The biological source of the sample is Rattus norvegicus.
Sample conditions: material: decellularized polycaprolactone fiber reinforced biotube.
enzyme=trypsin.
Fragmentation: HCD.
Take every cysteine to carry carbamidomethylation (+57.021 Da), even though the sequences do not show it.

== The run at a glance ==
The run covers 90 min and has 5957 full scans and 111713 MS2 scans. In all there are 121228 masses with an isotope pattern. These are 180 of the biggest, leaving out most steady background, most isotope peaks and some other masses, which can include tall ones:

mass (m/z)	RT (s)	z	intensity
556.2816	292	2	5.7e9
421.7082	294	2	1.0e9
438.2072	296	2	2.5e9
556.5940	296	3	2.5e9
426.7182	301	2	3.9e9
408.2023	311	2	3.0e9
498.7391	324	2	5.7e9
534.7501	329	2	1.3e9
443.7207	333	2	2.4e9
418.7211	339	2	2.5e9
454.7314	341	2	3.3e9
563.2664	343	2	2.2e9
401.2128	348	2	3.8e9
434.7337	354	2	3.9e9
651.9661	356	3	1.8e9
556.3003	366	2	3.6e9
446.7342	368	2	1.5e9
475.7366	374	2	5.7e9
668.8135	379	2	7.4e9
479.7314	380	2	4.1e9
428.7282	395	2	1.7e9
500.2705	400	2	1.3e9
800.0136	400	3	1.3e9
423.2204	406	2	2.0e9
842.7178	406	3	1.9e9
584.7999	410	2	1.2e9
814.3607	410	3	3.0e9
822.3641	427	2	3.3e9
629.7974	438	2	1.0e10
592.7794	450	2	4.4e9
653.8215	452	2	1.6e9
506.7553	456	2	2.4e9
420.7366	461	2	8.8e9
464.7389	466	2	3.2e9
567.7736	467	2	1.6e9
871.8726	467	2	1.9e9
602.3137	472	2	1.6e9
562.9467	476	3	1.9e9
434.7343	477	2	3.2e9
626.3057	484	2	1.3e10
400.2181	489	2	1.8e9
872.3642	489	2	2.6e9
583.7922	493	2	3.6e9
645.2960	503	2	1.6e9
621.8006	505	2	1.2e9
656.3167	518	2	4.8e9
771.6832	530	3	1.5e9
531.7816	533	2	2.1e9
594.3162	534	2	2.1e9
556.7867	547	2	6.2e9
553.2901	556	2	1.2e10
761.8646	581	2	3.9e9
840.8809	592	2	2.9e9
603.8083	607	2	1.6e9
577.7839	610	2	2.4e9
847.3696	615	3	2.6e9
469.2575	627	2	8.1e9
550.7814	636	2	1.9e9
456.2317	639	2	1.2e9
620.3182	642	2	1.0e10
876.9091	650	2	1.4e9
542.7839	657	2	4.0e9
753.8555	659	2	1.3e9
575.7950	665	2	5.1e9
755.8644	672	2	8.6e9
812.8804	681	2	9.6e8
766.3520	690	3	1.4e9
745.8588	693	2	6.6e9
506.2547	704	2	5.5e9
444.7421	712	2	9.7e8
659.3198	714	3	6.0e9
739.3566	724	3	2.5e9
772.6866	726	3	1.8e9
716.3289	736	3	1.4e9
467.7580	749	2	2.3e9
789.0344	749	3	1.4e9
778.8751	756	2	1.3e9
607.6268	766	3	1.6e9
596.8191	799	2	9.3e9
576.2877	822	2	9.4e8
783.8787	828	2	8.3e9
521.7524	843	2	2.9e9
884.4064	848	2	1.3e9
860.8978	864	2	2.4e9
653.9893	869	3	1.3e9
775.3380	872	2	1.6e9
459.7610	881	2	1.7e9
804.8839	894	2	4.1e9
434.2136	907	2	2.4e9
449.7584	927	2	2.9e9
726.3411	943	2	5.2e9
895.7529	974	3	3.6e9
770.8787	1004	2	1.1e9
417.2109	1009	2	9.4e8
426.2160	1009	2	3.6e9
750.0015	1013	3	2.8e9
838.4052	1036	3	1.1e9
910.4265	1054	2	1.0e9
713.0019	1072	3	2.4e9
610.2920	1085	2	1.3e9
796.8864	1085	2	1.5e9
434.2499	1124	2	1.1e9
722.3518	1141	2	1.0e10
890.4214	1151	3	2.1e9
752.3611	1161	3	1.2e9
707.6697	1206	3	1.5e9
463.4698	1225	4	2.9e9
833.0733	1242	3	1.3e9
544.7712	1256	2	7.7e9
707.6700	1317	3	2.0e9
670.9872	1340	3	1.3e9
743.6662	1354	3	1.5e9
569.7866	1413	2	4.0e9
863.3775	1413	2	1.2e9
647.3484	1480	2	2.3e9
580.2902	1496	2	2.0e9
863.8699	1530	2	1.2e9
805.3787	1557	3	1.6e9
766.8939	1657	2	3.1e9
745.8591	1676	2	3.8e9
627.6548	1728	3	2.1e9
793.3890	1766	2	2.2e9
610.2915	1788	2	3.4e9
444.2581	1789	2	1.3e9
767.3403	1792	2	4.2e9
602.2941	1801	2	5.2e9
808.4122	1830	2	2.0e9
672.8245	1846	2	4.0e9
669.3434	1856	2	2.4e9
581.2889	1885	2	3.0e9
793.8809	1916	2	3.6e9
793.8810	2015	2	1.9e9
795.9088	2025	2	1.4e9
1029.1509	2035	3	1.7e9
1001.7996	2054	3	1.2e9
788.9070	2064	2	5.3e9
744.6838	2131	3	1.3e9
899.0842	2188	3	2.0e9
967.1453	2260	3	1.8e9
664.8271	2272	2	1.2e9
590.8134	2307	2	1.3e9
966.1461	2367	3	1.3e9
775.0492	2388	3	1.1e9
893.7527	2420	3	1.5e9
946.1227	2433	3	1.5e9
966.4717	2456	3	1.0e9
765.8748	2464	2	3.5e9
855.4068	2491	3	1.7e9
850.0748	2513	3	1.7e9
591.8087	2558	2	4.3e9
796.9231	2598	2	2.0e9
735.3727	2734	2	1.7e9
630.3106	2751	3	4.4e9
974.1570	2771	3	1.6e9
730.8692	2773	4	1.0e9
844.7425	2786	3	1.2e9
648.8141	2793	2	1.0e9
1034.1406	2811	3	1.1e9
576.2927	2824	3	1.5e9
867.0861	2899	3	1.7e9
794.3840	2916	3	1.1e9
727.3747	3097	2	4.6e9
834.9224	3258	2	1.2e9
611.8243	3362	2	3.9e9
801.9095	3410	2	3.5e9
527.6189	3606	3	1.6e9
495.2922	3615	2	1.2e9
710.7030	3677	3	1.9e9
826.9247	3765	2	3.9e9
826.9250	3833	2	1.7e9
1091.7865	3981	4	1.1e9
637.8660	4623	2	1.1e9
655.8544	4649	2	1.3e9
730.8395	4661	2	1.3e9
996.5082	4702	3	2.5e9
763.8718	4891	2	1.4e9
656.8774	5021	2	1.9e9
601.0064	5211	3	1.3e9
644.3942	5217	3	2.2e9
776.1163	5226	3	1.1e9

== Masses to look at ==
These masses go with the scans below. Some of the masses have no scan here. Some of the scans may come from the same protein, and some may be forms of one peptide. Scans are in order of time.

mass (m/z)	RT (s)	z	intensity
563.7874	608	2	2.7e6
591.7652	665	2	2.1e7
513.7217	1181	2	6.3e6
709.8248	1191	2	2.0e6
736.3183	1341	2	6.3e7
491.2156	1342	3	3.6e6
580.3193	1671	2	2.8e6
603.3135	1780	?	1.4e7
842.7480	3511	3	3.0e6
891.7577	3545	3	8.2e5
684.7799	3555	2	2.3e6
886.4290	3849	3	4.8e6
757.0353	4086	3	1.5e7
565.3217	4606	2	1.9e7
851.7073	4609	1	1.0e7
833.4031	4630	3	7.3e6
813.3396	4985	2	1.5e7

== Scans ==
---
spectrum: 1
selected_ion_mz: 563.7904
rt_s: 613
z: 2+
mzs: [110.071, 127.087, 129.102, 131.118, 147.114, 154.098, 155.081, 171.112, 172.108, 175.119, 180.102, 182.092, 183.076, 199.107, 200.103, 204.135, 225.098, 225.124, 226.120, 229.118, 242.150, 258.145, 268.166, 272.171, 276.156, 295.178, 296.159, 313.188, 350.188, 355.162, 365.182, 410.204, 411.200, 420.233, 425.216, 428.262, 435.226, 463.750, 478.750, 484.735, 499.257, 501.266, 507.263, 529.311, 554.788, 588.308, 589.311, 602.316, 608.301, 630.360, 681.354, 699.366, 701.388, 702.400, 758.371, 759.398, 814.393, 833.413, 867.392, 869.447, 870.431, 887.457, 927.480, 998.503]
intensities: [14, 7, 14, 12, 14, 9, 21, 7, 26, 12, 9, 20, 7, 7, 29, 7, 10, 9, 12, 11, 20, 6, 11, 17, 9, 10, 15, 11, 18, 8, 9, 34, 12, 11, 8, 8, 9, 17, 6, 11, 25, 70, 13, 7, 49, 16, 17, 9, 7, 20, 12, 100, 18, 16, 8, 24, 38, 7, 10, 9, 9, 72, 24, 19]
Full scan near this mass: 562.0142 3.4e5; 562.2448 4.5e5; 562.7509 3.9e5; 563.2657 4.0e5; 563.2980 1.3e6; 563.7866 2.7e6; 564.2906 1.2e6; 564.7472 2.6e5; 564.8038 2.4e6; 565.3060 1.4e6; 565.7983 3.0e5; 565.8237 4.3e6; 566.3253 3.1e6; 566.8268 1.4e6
Assignment: QAIDPTPQEK (confident, 99%)
Assigned peaks: 129.102: y1-H2O, 147.114: y1, 171.112: int PT-CO, 172.108: a2, 182.092: b2-H2O, 183.076: b2-NH3, 199.107: int PT, 200.103: b2, 226.120: int PQ, 229.118: int ID, 258.145: y2-H2O, 276.156: y2, 295.178: b3-H2O, 296.159: b3-NH3, 313.188: b3, 350.188: y6^2, 355.162: int PQE, 410.204: b4-H2O, 501.266: y4, 507.263: b5-H2O, 554.788: precursor-H2O^2, 602.316: y5, 608.301: b6-H2O, 681.354: y6-H2O, 699.366: y6, 814.393: y7, 833.413: b8-H2O, 927.480: y8, 998.503: y9

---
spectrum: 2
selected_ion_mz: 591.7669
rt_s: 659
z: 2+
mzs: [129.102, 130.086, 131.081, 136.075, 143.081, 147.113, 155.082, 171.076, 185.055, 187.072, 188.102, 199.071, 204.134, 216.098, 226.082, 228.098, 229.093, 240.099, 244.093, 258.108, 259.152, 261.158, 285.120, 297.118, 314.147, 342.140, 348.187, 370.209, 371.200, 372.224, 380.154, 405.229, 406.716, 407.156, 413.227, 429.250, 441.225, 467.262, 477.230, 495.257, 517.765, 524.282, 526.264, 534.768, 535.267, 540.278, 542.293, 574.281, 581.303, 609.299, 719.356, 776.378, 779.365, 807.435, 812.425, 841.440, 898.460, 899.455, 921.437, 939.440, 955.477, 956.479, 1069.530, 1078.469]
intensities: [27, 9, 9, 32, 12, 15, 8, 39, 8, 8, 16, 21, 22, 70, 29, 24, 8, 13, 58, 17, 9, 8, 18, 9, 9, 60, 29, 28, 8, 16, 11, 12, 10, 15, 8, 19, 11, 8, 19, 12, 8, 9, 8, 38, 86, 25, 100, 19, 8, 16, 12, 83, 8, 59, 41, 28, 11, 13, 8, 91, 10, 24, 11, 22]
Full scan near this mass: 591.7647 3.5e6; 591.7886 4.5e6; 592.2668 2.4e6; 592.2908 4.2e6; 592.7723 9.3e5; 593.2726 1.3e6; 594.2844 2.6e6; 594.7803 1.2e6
Assignment: NEYGELESNK (confident, 99%)
Assigned peaks: 129.102: y1-H2O, 130.086: y1-NH3, 136.075: Imm-Y, 147.113: y1, 216.098: a2, 226.082: b2-H2O, 244.093: b2, 261.158: y2, 348.187: y3, 407.156: b3, 477.230: y4, 719.356: y6, 776.378: y7, 921.437: y8-H2O, 939.440: y8

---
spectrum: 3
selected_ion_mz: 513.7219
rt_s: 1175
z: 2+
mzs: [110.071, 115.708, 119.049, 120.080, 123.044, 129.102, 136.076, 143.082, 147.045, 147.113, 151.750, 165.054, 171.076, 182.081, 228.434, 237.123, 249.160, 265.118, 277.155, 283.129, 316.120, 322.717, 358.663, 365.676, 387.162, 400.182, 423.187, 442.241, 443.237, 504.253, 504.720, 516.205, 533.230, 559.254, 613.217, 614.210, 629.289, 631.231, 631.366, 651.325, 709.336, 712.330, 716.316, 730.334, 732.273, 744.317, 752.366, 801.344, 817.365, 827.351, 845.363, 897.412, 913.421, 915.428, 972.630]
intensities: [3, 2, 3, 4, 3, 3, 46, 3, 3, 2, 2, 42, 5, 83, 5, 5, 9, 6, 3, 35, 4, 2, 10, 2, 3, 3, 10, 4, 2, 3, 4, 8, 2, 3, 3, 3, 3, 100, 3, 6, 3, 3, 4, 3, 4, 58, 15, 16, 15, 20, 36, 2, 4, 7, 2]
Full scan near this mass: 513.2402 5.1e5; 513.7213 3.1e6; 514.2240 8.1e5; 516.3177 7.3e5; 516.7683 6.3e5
Assignment: DDREDITY (confident, 98%)
Assigned peaks: 136.076: Imm-Y, 182.081: y1, 265.118: y2-H2O, 283.129: y2, 316.120: b5^2, 387.162: b3, 423.187: b7^2, 504.720: precursor-H2O^2, 516.205: b4, 613.217: b5-H2O, 614.210: b5-NH3, 631.231: b5, 716.316: a6, 744.317: b6, 817.365: a7, 827.351: b7-H2O, 845.363: b7

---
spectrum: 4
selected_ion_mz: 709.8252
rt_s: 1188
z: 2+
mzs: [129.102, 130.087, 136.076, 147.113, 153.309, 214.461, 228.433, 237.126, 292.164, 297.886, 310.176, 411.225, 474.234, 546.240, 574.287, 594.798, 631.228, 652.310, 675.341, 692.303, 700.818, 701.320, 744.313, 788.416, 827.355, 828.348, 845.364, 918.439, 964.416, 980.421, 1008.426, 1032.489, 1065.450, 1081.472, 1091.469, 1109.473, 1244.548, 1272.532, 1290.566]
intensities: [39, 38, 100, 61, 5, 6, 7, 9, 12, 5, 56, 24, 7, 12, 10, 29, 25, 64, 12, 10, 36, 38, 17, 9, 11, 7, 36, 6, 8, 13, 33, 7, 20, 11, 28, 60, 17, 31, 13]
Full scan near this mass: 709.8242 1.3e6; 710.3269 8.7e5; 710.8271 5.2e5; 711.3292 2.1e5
Compared with scan 3, the neutral mass is about 392.21 Da heavier. Shared peaks include scan 3's b5, b6 and b7. Shifted by that mass: that scan's y1 to 574.287 (y4 here), y2 to 675.341 (y5 here).
Assignment: DDREDITYTYK (confident, 99%)
Assigned peaks: 129.102: y1-H2O, 130.087: y1-NH3, 136.076: Imm-Y, 147.113: y1, 292.164: y2-H2O, 310.176: y2, 411.225: y3, 546.240: b9-H2O^2, 574.287: y4, 594.798: y9^2, 631.228: b5, 652.310: y10^2, 675.341: y5, 700.818: precursor-H2O^2, 701.320: precursor-NH3^2, 744.313: b6, 788.416: y6, 827.355: b7-H2O, 828.348: b7-NH3, 845.364: b7, 1008.426: b8, 1032.489: y8, 1081.472: a9, 1091.469: b9-H2O, 1109.473: b9, 1244.548: a10, 1272.532: b10

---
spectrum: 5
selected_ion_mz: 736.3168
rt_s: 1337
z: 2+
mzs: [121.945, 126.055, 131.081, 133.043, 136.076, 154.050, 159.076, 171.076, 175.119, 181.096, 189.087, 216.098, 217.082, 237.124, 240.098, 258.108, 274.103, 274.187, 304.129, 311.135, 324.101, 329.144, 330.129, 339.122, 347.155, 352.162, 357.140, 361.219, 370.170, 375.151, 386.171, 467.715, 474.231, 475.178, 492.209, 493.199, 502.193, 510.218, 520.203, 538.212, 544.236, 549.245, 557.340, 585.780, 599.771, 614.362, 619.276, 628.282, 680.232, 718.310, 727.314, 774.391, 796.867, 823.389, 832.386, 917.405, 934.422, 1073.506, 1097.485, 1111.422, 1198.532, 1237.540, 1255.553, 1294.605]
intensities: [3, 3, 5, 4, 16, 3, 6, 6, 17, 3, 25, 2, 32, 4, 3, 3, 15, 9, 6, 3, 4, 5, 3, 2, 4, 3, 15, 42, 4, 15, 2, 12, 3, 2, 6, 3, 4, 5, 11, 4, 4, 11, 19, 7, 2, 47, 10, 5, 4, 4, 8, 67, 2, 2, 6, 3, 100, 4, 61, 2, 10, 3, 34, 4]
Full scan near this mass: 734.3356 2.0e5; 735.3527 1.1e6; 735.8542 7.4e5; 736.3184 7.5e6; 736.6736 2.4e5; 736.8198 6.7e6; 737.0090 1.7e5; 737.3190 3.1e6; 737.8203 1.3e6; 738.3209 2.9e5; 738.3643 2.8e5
Assignment: SEGTYCCGPVSVR (confident, 99%)
Assigned peaks: 131.081: int GT-CO, 133.043: Imm-C(cam), 136.076: Imm-Y, 159.076: int GT, 175.119: y1, 189.087: a2, 217.082: b2, 274.103: b3, 274.187: y2, 324.101: int YC, 347.155: a4, 357.140: b4-H2O, 361.219: y3, 375.151: b4, 467.715: y8^2, 510.218: a5, 520.203: b5-H2O, 538.212: b5, 549.245: y9^2, 557.340: y5, 599.771: y10^2, 614.362: y6, 619.276: y11-H2O^2, 628.282: y11^2, 680.232: b6-H2O, 727.314: precursor-H2O^2, 774.391: y7, 934.422: y8, 1097.485: y9, 1111.422: b10, 1198.532: y10, 1237.540: y11-H2O, 1255.553: y11

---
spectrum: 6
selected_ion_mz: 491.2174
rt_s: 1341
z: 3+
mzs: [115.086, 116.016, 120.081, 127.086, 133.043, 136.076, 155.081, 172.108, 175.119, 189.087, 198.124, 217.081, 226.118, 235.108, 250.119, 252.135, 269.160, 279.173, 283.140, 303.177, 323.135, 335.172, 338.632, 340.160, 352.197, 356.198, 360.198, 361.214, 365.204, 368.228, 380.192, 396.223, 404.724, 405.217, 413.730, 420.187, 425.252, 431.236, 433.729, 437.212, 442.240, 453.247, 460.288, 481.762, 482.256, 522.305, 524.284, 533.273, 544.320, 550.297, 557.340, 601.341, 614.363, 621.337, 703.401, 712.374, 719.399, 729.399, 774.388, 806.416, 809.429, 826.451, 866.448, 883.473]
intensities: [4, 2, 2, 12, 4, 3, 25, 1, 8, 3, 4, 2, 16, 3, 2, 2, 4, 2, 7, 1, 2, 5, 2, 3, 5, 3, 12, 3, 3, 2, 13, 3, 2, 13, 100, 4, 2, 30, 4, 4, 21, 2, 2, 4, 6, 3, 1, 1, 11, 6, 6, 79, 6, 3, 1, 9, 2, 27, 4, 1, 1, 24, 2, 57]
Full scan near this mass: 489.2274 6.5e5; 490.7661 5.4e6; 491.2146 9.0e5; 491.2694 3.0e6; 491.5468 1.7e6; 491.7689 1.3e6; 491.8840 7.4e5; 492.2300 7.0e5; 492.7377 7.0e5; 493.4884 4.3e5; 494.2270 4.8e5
The same neutral mass as scan 5, in a different charge state and at about the same time. Recurring here: scan 5's b2, y1, y5, y6 and y7.
Assignment: SEGTYCCGPVSVR (fairly confident, 90%)
Assigned peaks: 133.043: Imm-C(cam), 136.076: Imm-Y, 172.108: y3-H2O^2, 175.119: y1, 189.087: a2, 217.081: b2, 279.173: y5^2, 460.288: y4, 557.340: y5, 614.363: y6, 774.388: y7

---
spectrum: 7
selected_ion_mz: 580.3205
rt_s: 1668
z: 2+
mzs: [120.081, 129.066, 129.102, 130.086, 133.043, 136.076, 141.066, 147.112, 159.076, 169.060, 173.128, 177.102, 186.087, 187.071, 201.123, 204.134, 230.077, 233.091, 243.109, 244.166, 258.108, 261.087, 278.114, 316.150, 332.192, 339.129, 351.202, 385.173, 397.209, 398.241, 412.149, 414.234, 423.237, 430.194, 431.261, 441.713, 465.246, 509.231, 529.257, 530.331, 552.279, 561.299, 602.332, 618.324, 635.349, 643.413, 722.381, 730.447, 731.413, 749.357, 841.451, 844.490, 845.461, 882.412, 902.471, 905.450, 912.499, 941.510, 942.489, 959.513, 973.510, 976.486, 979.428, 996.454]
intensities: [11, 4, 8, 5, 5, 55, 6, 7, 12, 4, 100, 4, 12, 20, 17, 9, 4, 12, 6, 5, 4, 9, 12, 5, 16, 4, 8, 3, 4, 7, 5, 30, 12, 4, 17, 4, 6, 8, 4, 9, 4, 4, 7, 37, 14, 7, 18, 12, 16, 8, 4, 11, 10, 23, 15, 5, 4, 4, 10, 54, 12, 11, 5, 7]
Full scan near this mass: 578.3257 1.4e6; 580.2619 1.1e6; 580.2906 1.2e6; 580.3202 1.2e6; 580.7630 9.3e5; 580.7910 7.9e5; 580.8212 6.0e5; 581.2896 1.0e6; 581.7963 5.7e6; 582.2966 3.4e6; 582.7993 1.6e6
Assignment: SIN(+0.98)NSLVVGQK (fairly confident, 95%)
Assigned peaks: 129.102: y1-H2O, 130.086: y1-NH3, 147.112: y1, 173.128: a2, 201.123: b2, 316.150: b3, 332.192: y3, 414.234: y4-NH3, 430.194: b4, 431.261: y4, 530.331: y5, 643.413: y6, 730.447: y7, 844.490: y8, 941.510: y9-H2O, 942.489: y9-NH3, 959.513: y9

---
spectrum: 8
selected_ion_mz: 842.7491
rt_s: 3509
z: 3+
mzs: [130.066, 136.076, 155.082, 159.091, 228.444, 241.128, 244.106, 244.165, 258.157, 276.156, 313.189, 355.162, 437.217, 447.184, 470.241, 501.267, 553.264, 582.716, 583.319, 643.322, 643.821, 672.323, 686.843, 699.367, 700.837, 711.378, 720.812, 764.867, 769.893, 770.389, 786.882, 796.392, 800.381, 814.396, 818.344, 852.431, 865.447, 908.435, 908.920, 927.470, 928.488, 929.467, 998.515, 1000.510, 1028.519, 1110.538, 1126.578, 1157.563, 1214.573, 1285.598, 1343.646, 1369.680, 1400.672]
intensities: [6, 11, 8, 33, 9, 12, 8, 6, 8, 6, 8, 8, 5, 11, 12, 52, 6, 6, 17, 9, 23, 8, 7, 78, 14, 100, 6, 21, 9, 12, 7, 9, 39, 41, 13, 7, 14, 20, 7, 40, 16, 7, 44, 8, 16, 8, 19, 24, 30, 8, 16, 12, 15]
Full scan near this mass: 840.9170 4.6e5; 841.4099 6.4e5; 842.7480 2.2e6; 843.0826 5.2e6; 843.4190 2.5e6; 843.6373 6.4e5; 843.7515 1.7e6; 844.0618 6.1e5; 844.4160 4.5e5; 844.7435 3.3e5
Relative to scan 1, this peptide measures about 1399.66 Da heavier. The peaks in common include that scan's y2, y4, y6, y7, y8 and y9.
Assignment: TRPDLQPGYEGWQAIDPTPQEK (confident, 99%)
Assigned peaks: 130.066: y2-NH3^2, 136.076: Imm-Y, 155.082: int PG, 159.091: Imm-W, 241.128: b2-NH3, 258.157: b2, 276.156: y2, 313.189: int QAI, 355.162: int PQE, 470.241: b4, 501.267: y4, 553.264: int PTPQE, 583.319: b5, 699.367: y6, 700.837: b12^2, 711.378: b6, 764.867: b13^2, 796.392: y7-H2O, 800.381: b14^2, 814.396: y7, 865.447: b8, 908.435: y16^2, 927.470: y8, 998.515: y9, 1028.519: b9, 1126.578: y10, 1157.563: b10, 1214.573: b11, 1369.680: y12, 1400.672: b12

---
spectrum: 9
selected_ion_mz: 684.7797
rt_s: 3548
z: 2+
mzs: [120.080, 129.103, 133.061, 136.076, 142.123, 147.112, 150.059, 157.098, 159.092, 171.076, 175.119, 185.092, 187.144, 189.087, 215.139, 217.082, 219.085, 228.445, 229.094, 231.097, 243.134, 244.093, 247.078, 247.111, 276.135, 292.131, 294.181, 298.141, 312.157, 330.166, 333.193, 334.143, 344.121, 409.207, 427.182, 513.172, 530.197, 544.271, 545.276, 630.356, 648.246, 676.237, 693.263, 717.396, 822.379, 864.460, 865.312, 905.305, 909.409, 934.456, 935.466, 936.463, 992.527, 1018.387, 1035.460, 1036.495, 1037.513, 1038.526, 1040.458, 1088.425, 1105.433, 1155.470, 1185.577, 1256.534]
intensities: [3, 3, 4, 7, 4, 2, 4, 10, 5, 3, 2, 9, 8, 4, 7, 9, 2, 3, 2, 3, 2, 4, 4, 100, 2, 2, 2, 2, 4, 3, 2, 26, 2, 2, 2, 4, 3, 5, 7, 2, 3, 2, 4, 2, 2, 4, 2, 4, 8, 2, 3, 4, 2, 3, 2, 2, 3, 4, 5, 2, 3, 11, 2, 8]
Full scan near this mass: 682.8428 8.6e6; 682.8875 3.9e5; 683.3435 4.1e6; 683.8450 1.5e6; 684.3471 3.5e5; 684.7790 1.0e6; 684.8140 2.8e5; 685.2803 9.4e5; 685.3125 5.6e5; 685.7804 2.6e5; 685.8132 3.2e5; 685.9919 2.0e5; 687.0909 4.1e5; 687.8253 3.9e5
Assignment: WDNNYGDGISPM (confident, 99%)
Assigned peaks: 136.076: Imm-Y, 150.059: y1, 157.098: int SP-CO, 159.092: Imm-W, 185.092: int SP, 229.094: int NN, 247.111: y2, 334.143: y3, 344.121: int DNN, 513.172: b4-NH3, 530.197: b4, 676.237: b5-NH3, 693.263: b5, 865.312: b7, 905.305: b8-NH3, 1018.387: b9-NH3, 1105.433: b10-NH3

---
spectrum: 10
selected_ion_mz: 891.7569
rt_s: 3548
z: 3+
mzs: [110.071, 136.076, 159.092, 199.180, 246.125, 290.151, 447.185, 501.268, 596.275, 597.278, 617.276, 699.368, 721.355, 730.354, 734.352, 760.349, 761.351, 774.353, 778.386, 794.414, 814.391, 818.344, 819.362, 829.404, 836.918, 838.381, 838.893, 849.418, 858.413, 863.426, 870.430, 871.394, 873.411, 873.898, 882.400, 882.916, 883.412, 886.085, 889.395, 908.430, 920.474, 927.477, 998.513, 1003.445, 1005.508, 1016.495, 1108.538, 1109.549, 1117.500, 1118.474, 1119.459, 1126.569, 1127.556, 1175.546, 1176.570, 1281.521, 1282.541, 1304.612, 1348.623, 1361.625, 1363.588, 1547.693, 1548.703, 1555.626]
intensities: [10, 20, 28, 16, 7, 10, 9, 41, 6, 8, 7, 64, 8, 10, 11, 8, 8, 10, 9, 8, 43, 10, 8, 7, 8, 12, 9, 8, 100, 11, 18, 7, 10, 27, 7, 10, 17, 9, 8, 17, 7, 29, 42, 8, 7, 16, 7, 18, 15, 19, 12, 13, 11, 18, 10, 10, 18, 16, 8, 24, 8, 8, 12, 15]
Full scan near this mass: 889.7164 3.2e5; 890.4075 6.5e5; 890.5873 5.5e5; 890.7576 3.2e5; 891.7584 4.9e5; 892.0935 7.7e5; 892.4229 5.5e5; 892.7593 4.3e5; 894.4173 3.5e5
Relative to scan 8, the neutral mass is about 147.02 Da heavier. Shared peaks include scan 8's y4, y6, y7, y8, y9, y10 and y16^2. Moved by the same mass: scan 8's b4 to 617.276 (b5 here), b5 to 730.354 (b6 here), b6 to 858.413 (b7 here), b9 to 1175.546 (b10 here), b11 to 1361.625 (b12 here).
Assignment: MTRP(+15.99)DLQPGYEGWQAIDPTPQEK (tentative, 50%) or M(+15.99)TRPDLQPGYEGWQAIDPTPQEK (tentative, 50%)
The fragments leave the site open.
Assigned peaks for the leading candidate: 136.076: Imm-Y, 159.092: Imm-W, 447.185: int PGYE, 501.268: y4, 617.276: b5, 699.368: y6, 730.354: b6, 774.353: b13^2, 814.391: y7, 838.381: b14^2, 858.413: b7, 873.898: b15^2, 886.085: precursor-NH3^3, 908.430: y16^2, 927.477: y8, 998.513: y9, 1109.549: y10-NH3, 1126.569: y10, 1175.546: b10, 1361.625: b12, 1547.693: b13, 1548.703: b13 M+1

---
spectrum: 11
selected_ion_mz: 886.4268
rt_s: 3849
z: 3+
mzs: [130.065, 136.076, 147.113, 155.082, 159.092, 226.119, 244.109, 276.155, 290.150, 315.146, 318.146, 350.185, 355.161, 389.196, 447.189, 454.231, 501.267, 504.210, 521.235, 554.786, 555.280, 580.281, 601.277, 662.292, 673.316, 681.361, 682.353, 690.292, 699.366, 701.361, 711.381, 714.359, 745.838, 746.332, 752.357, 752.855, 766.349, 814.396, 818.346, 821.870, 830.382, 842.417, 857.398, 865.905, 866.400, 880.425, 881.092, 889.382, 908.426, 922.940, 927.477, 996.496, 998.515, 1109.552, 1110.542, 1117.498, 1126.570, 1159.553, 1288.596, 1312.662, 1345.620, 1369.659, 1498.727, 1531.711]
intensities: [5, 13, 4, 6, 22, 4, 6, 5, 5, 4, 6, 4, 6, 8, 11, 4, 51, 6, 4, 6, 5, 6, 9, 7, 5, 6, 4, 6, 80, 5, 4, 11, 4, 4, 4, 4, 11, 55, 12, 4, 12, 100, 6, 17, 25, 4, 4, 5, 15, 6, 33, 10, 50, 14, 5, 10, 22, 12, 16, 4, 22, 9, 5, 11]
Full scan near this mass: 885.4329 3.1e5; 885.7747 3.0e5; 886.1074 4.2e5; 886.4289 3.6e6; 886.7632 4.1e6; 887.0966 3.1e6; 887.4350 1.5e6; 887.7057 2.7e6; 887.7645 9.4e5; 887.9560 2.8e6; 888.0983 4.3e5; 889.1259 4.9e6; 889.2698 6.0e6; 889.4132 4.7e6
Against scan 8, the neutral mass is about 131.03 Da heavier. The peaks in common include that scan's y4, y6, y7, y8, y9, y10, y12 and y16^2. Moved by the same mass: scan 8's b2 to 389.196 (b3 here), b4 to 601.277 (b5 here), b5 to 714.359 (b6 here), b6 to 842.417 (b7 here), b8 to 996.496 (b9 here).
Assignment: MTRPDLQPGYEGWQAIDPTPQEK (confident, 99%)
Assigned peaks: 136.076: Imm-Y, 147.113: y1, 155.082: int PG, 159.092: Imm-W, 226.119: int QP, 244.109: int GW, 276.155: y2, 315.146: int WQ, 318.146: int PGY, 350.185: y6^2, 355.161: int PQE, 389.196: b3, 447.189: int PGYE, 454.231: int PDLQ, 501.267: y4, 504.210: int PGYEG, 554.786: y10-H2O^2, 555.280: y10-NH3^2, 580.281: b10^2, 601.277: b5, 673.316: b12^2, 681.361: y6-H2O, 690.292: int PGYEGW, 699.366: y6, 714.359: b6, 766.349: b13^2, 814.396: y7, 821.870: b14-NH3^2, 830.382: b14^2, 842.417: b7, 857.398: b15-NH3^2, 865.905: b15^2, 866.400: b15^2 M+1, 880.425: precursor-H2O^3, 908.426: y16^2, 927.477: y8, 996.496: b9, 998.515: y9, 1109.552: y10-NH3, 1126.570: y10, 1159.553: b10, 1288.596: b11, 1312.662: y11, 1345.620: b12, 1369.659: y12, 1498.727: y13, 1531.711: b13

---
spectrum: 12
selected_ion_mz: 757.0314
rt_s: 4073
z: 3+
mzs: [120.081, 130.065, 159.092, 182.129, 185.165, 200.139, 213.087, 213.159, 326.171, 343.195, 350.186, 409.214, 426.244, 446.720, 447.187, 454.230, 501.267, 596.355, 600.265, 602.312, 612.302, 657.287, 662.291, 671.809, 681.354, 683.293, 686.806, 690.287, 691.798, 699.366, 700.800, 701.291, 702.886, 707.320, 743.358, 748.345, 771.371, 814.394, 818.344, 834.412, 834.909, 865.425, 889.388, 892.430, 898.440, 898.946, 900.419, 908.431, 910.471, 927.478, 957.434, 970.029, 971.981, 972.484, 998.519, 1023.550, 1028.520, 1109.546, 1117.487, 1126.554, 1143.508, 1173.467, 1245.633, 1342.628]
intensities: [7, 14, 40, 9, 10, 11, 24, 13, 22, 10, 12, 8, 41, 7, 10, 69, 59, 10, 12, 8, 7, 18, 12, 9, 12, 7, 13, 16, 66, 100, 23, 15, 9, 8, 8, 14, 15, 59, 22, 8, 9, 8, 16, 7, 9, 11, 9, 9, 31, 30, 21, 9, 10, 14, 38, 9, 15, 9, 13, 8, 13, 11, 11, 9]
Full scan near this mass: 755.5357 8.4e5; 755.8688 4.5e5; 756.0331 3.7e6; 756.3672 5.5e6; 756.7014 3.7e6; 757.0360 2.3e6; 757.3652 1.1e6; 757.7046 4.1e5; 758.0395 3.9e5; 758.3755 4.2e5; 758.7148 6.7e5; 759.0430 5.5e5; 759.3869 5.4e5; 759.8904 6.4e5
Relative to scan 8, the neutral mass is about 257.15 Da lighter. Recurring here: that scan's y4, y6, y7, y8, y9 and y16^2. Shifted by that mass: scan 8's b4 to 213.087 (b2 here), b5 to 326.171 (b3 here), b6 to 454.230 (b4 here), b9 to 771.371 (b7 here), b10 to 900.419 (b8 here).
Assignment: PDLQPGYEGWQAIDPTPQEK (confident, 99%)
Assigned peaks: 159.092: Imm-W, 213.087: b2, 326.171: b3, 350.186: y6^2, 447.187: int PGYE, 454.230: b4, 501.267: y4, 602.312: y5, 681.354: y6-H2O, 690.287: int PGYEGW, 699.366: y6, 771.371: b7, 814.394: y7, 900.419: b8, 908.431: y16^2, 927.478: y8, 957.434: b9, 998.519: y9, 1109.546: y10-NH3, 1143.508: b10, 1342.628: b12

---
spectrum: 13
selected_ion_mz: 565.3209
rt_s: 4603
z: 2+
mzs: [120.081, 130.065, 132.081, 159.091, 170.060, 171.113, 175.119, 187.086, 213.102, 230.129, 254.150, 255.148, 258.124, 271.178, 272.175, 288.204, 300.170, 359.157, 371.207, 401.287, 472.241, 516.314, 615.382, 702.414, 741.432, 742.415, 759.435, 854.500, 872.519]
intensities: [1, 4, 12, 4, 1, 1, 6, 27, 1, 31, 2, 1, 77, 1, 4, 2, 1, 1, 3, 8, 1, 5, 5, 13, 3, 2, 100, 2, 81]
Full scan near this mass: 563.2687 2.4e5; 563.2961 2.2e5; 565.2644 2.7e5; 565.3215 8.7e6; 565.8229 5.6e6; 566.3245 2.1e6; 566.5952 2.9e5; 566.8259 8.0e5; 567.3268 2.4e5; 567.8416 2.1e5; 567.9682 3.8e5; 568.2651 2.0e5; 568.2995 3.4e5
Assignment: AWIGSVDILR (confident, 99%)
Assigned peaks: 159.091: Imm-W, 171.113: int IG, 175.119: y1, 230.129: a2, 258.124: b2, 271.178: y2-NH3, 272.175: int WI-CO, 288.204: y2, 300.170: int WI, 359.157: int GSVD, 371.207: b3, 401.287: y3, 516.314: y4, 615.382: y5, 702.414: y6, 741.432: y7-H2O, 742.415: y7-NH3, 759.435: y7, 872.519: y8

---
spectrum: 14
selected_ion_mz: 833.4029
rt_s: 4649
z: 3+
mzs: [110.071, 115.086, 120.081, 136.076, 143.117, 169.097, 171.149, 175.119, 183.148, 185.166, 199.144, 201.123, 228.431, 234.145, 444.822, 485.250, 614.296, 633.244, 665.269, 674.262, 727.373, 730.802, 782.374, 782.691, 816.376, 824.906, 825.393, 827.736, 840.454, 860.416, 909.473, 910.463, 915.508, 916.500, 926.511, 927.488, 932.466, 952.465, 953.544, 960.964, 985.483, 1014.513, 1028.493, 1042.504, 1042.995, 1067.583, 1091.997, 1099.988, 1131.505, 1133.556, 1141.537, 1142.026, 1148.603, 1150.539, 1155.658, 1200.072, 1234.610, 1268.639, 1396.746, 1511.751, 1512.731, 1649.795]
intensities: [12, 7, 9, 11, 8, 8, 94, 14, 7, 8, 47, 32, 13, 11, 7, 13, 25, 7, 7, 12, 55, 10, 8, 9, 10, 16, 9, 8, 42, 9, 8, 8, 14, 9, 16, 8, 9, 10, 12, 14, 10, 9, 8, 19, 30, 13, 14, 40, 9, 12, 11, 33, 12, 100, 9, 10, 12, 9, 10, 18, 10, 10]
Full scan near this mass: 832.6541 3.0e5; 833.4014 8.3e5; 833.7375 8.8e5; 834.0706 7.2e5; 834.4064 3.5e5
Assignment: VVTN(+0.98)YNSAHDQNSNLLIEYFR (fairly confident, 90%)
Assigned peaks: 110.071: Imm-H, 120.081: Imm-F, 136.076: Imm-Y, 171.149: a2, 175.119: y1, 199.144: b2, 201.123: int VT, 485.250: y3, 614.296: y4, 727.373: y5, 824.906: y13^2, 827.736: precursor-NH3^3, 840.454: y6, 860.416: y14^2, 952.465: y16-NH3^2, 953.544: y7, 960.964: y16^2, 1042.504: y17^2, 1067.583: y8, 1099.988: y18^2, 1141.537: y19-H2O^2, 1142.026: y19-NH3^2, 1150.539: y19^2, 1200.072: y20^2, 1268.639: y10, 1396.746: y11, 1511.751: y12

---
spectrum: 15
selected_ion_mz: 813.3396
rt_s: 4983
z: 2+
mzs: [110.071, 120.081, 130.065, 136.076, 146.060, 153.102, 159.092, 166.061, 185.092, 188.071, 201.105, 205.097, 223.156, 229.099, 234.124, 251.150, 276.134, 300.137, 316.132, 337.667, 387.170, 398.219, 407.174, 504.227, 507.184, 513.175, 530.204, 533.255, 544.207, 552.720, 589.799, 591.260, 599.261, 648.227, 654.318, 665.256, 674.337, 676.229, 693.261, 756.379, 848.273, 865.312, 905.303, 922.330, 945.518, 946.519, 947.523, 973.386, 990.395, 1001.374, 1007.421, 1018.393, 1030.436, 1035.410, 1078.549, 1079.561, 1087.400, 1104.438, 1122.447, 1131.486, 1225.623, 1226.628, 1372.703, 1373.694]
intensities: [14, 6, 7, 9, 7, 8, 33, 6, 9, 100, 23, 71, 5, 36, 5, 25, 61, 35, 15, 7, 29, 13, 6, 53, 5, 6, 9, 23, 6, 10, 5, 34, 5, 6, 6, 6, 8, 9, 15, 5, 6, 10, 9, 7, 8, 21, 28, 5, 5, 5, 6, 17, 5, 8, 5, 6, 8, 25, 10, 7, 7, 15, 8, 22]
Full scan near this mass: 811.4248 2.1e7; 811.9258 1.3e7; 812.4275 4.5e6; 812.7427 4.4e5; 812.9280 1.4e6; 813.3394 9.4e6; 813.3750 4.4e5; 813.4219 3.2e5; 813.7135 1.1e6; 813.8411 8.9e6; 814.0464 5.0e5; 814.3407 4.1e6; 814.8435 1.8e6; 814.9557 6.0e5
Against scan 9, this peptide measures about 257.12 Da heavier. The peaks in common include scan 9's b4, b5 and b7. Shifted by that mass: that scan's y1 to 407.174 (y3 here), y2 to 504.227 (y4 here), y3 to 591.260 (y5 here).
Assignment: WDNNYGDGISPMAW (confident, 99%)
Assigned peaks: 136.076: Imm-Y, 159.092: Imm-W, 205.097: y1, 276.134: y2, 300.137: int PMA, 316.132: int SPM, 387.170: int SPMA, 407.174: y3, 504.227: y4, 507.184: int DNNY, 513.175: b4-NH3, 530.204: b4, 591.260: y5, 676.229: b5-NH3, 693.261: b5, 865.312: b7, 905.303: b8-NH3, 922.330: b8, 1007.421: a9, 1018.393: b9-NH3, 1035.410: b9, 1104.438: b10-H2O, 1122.447: b10

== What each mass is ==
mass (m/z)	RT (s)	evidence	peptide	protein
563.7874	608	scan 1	QAIDPTPQEK	Tgm2
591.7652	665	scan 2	NEYGELESNK	Tgm2
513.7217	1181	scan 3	DDREDITY	Tgm2
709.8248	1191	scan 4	DDREDITYTYK	Tgm2
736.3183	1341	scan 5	SEGTYCCGPVSVR	Tgm2
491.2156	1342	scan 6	SEGTYCCGPVSVR	Tgm2
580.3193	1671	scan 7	SIN(+0.98)NSLVVGQK	Tgm2
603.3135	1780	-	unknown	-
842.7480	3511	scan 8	TRPDLQPGYEGWQAIDPTPQEK	Tgm2
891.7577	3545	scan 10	MTRP(+15.99)DLQPGYEGWQAIDPTPQEK (site uncertain)	Tgm2
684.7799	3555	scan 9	WDNNYGDGISPM	Tgm2
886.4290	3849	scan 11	MTRPDLQPGYEGWQAIDPTPQEK	Tgm2
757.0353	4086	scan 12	PDLQPGYEGWQAIDPTPQEK	Tgm2
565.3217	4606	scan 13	AWIGSVDILR	Tgm2
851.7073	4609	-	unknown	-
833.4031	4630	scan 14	VVTN(+0.98)YNSAHDQNSNLLIEYFR	Tgm2
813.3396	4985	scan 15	WDNNYGDGISPMAW	Tgm2

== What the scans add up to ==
- Scans 1, 2, 3, 4, 5, 6, 7, 8, 9, 10, 11, 12, 13, 14 and 15: 13 peptides of Protein-glutamine gamma-glutamyltransferase 2 (Tgm2, Q9WVJ6). These scans cover residues 241-262, 297-327, 342-377, 415-425 and 434-444 of its 686 residues.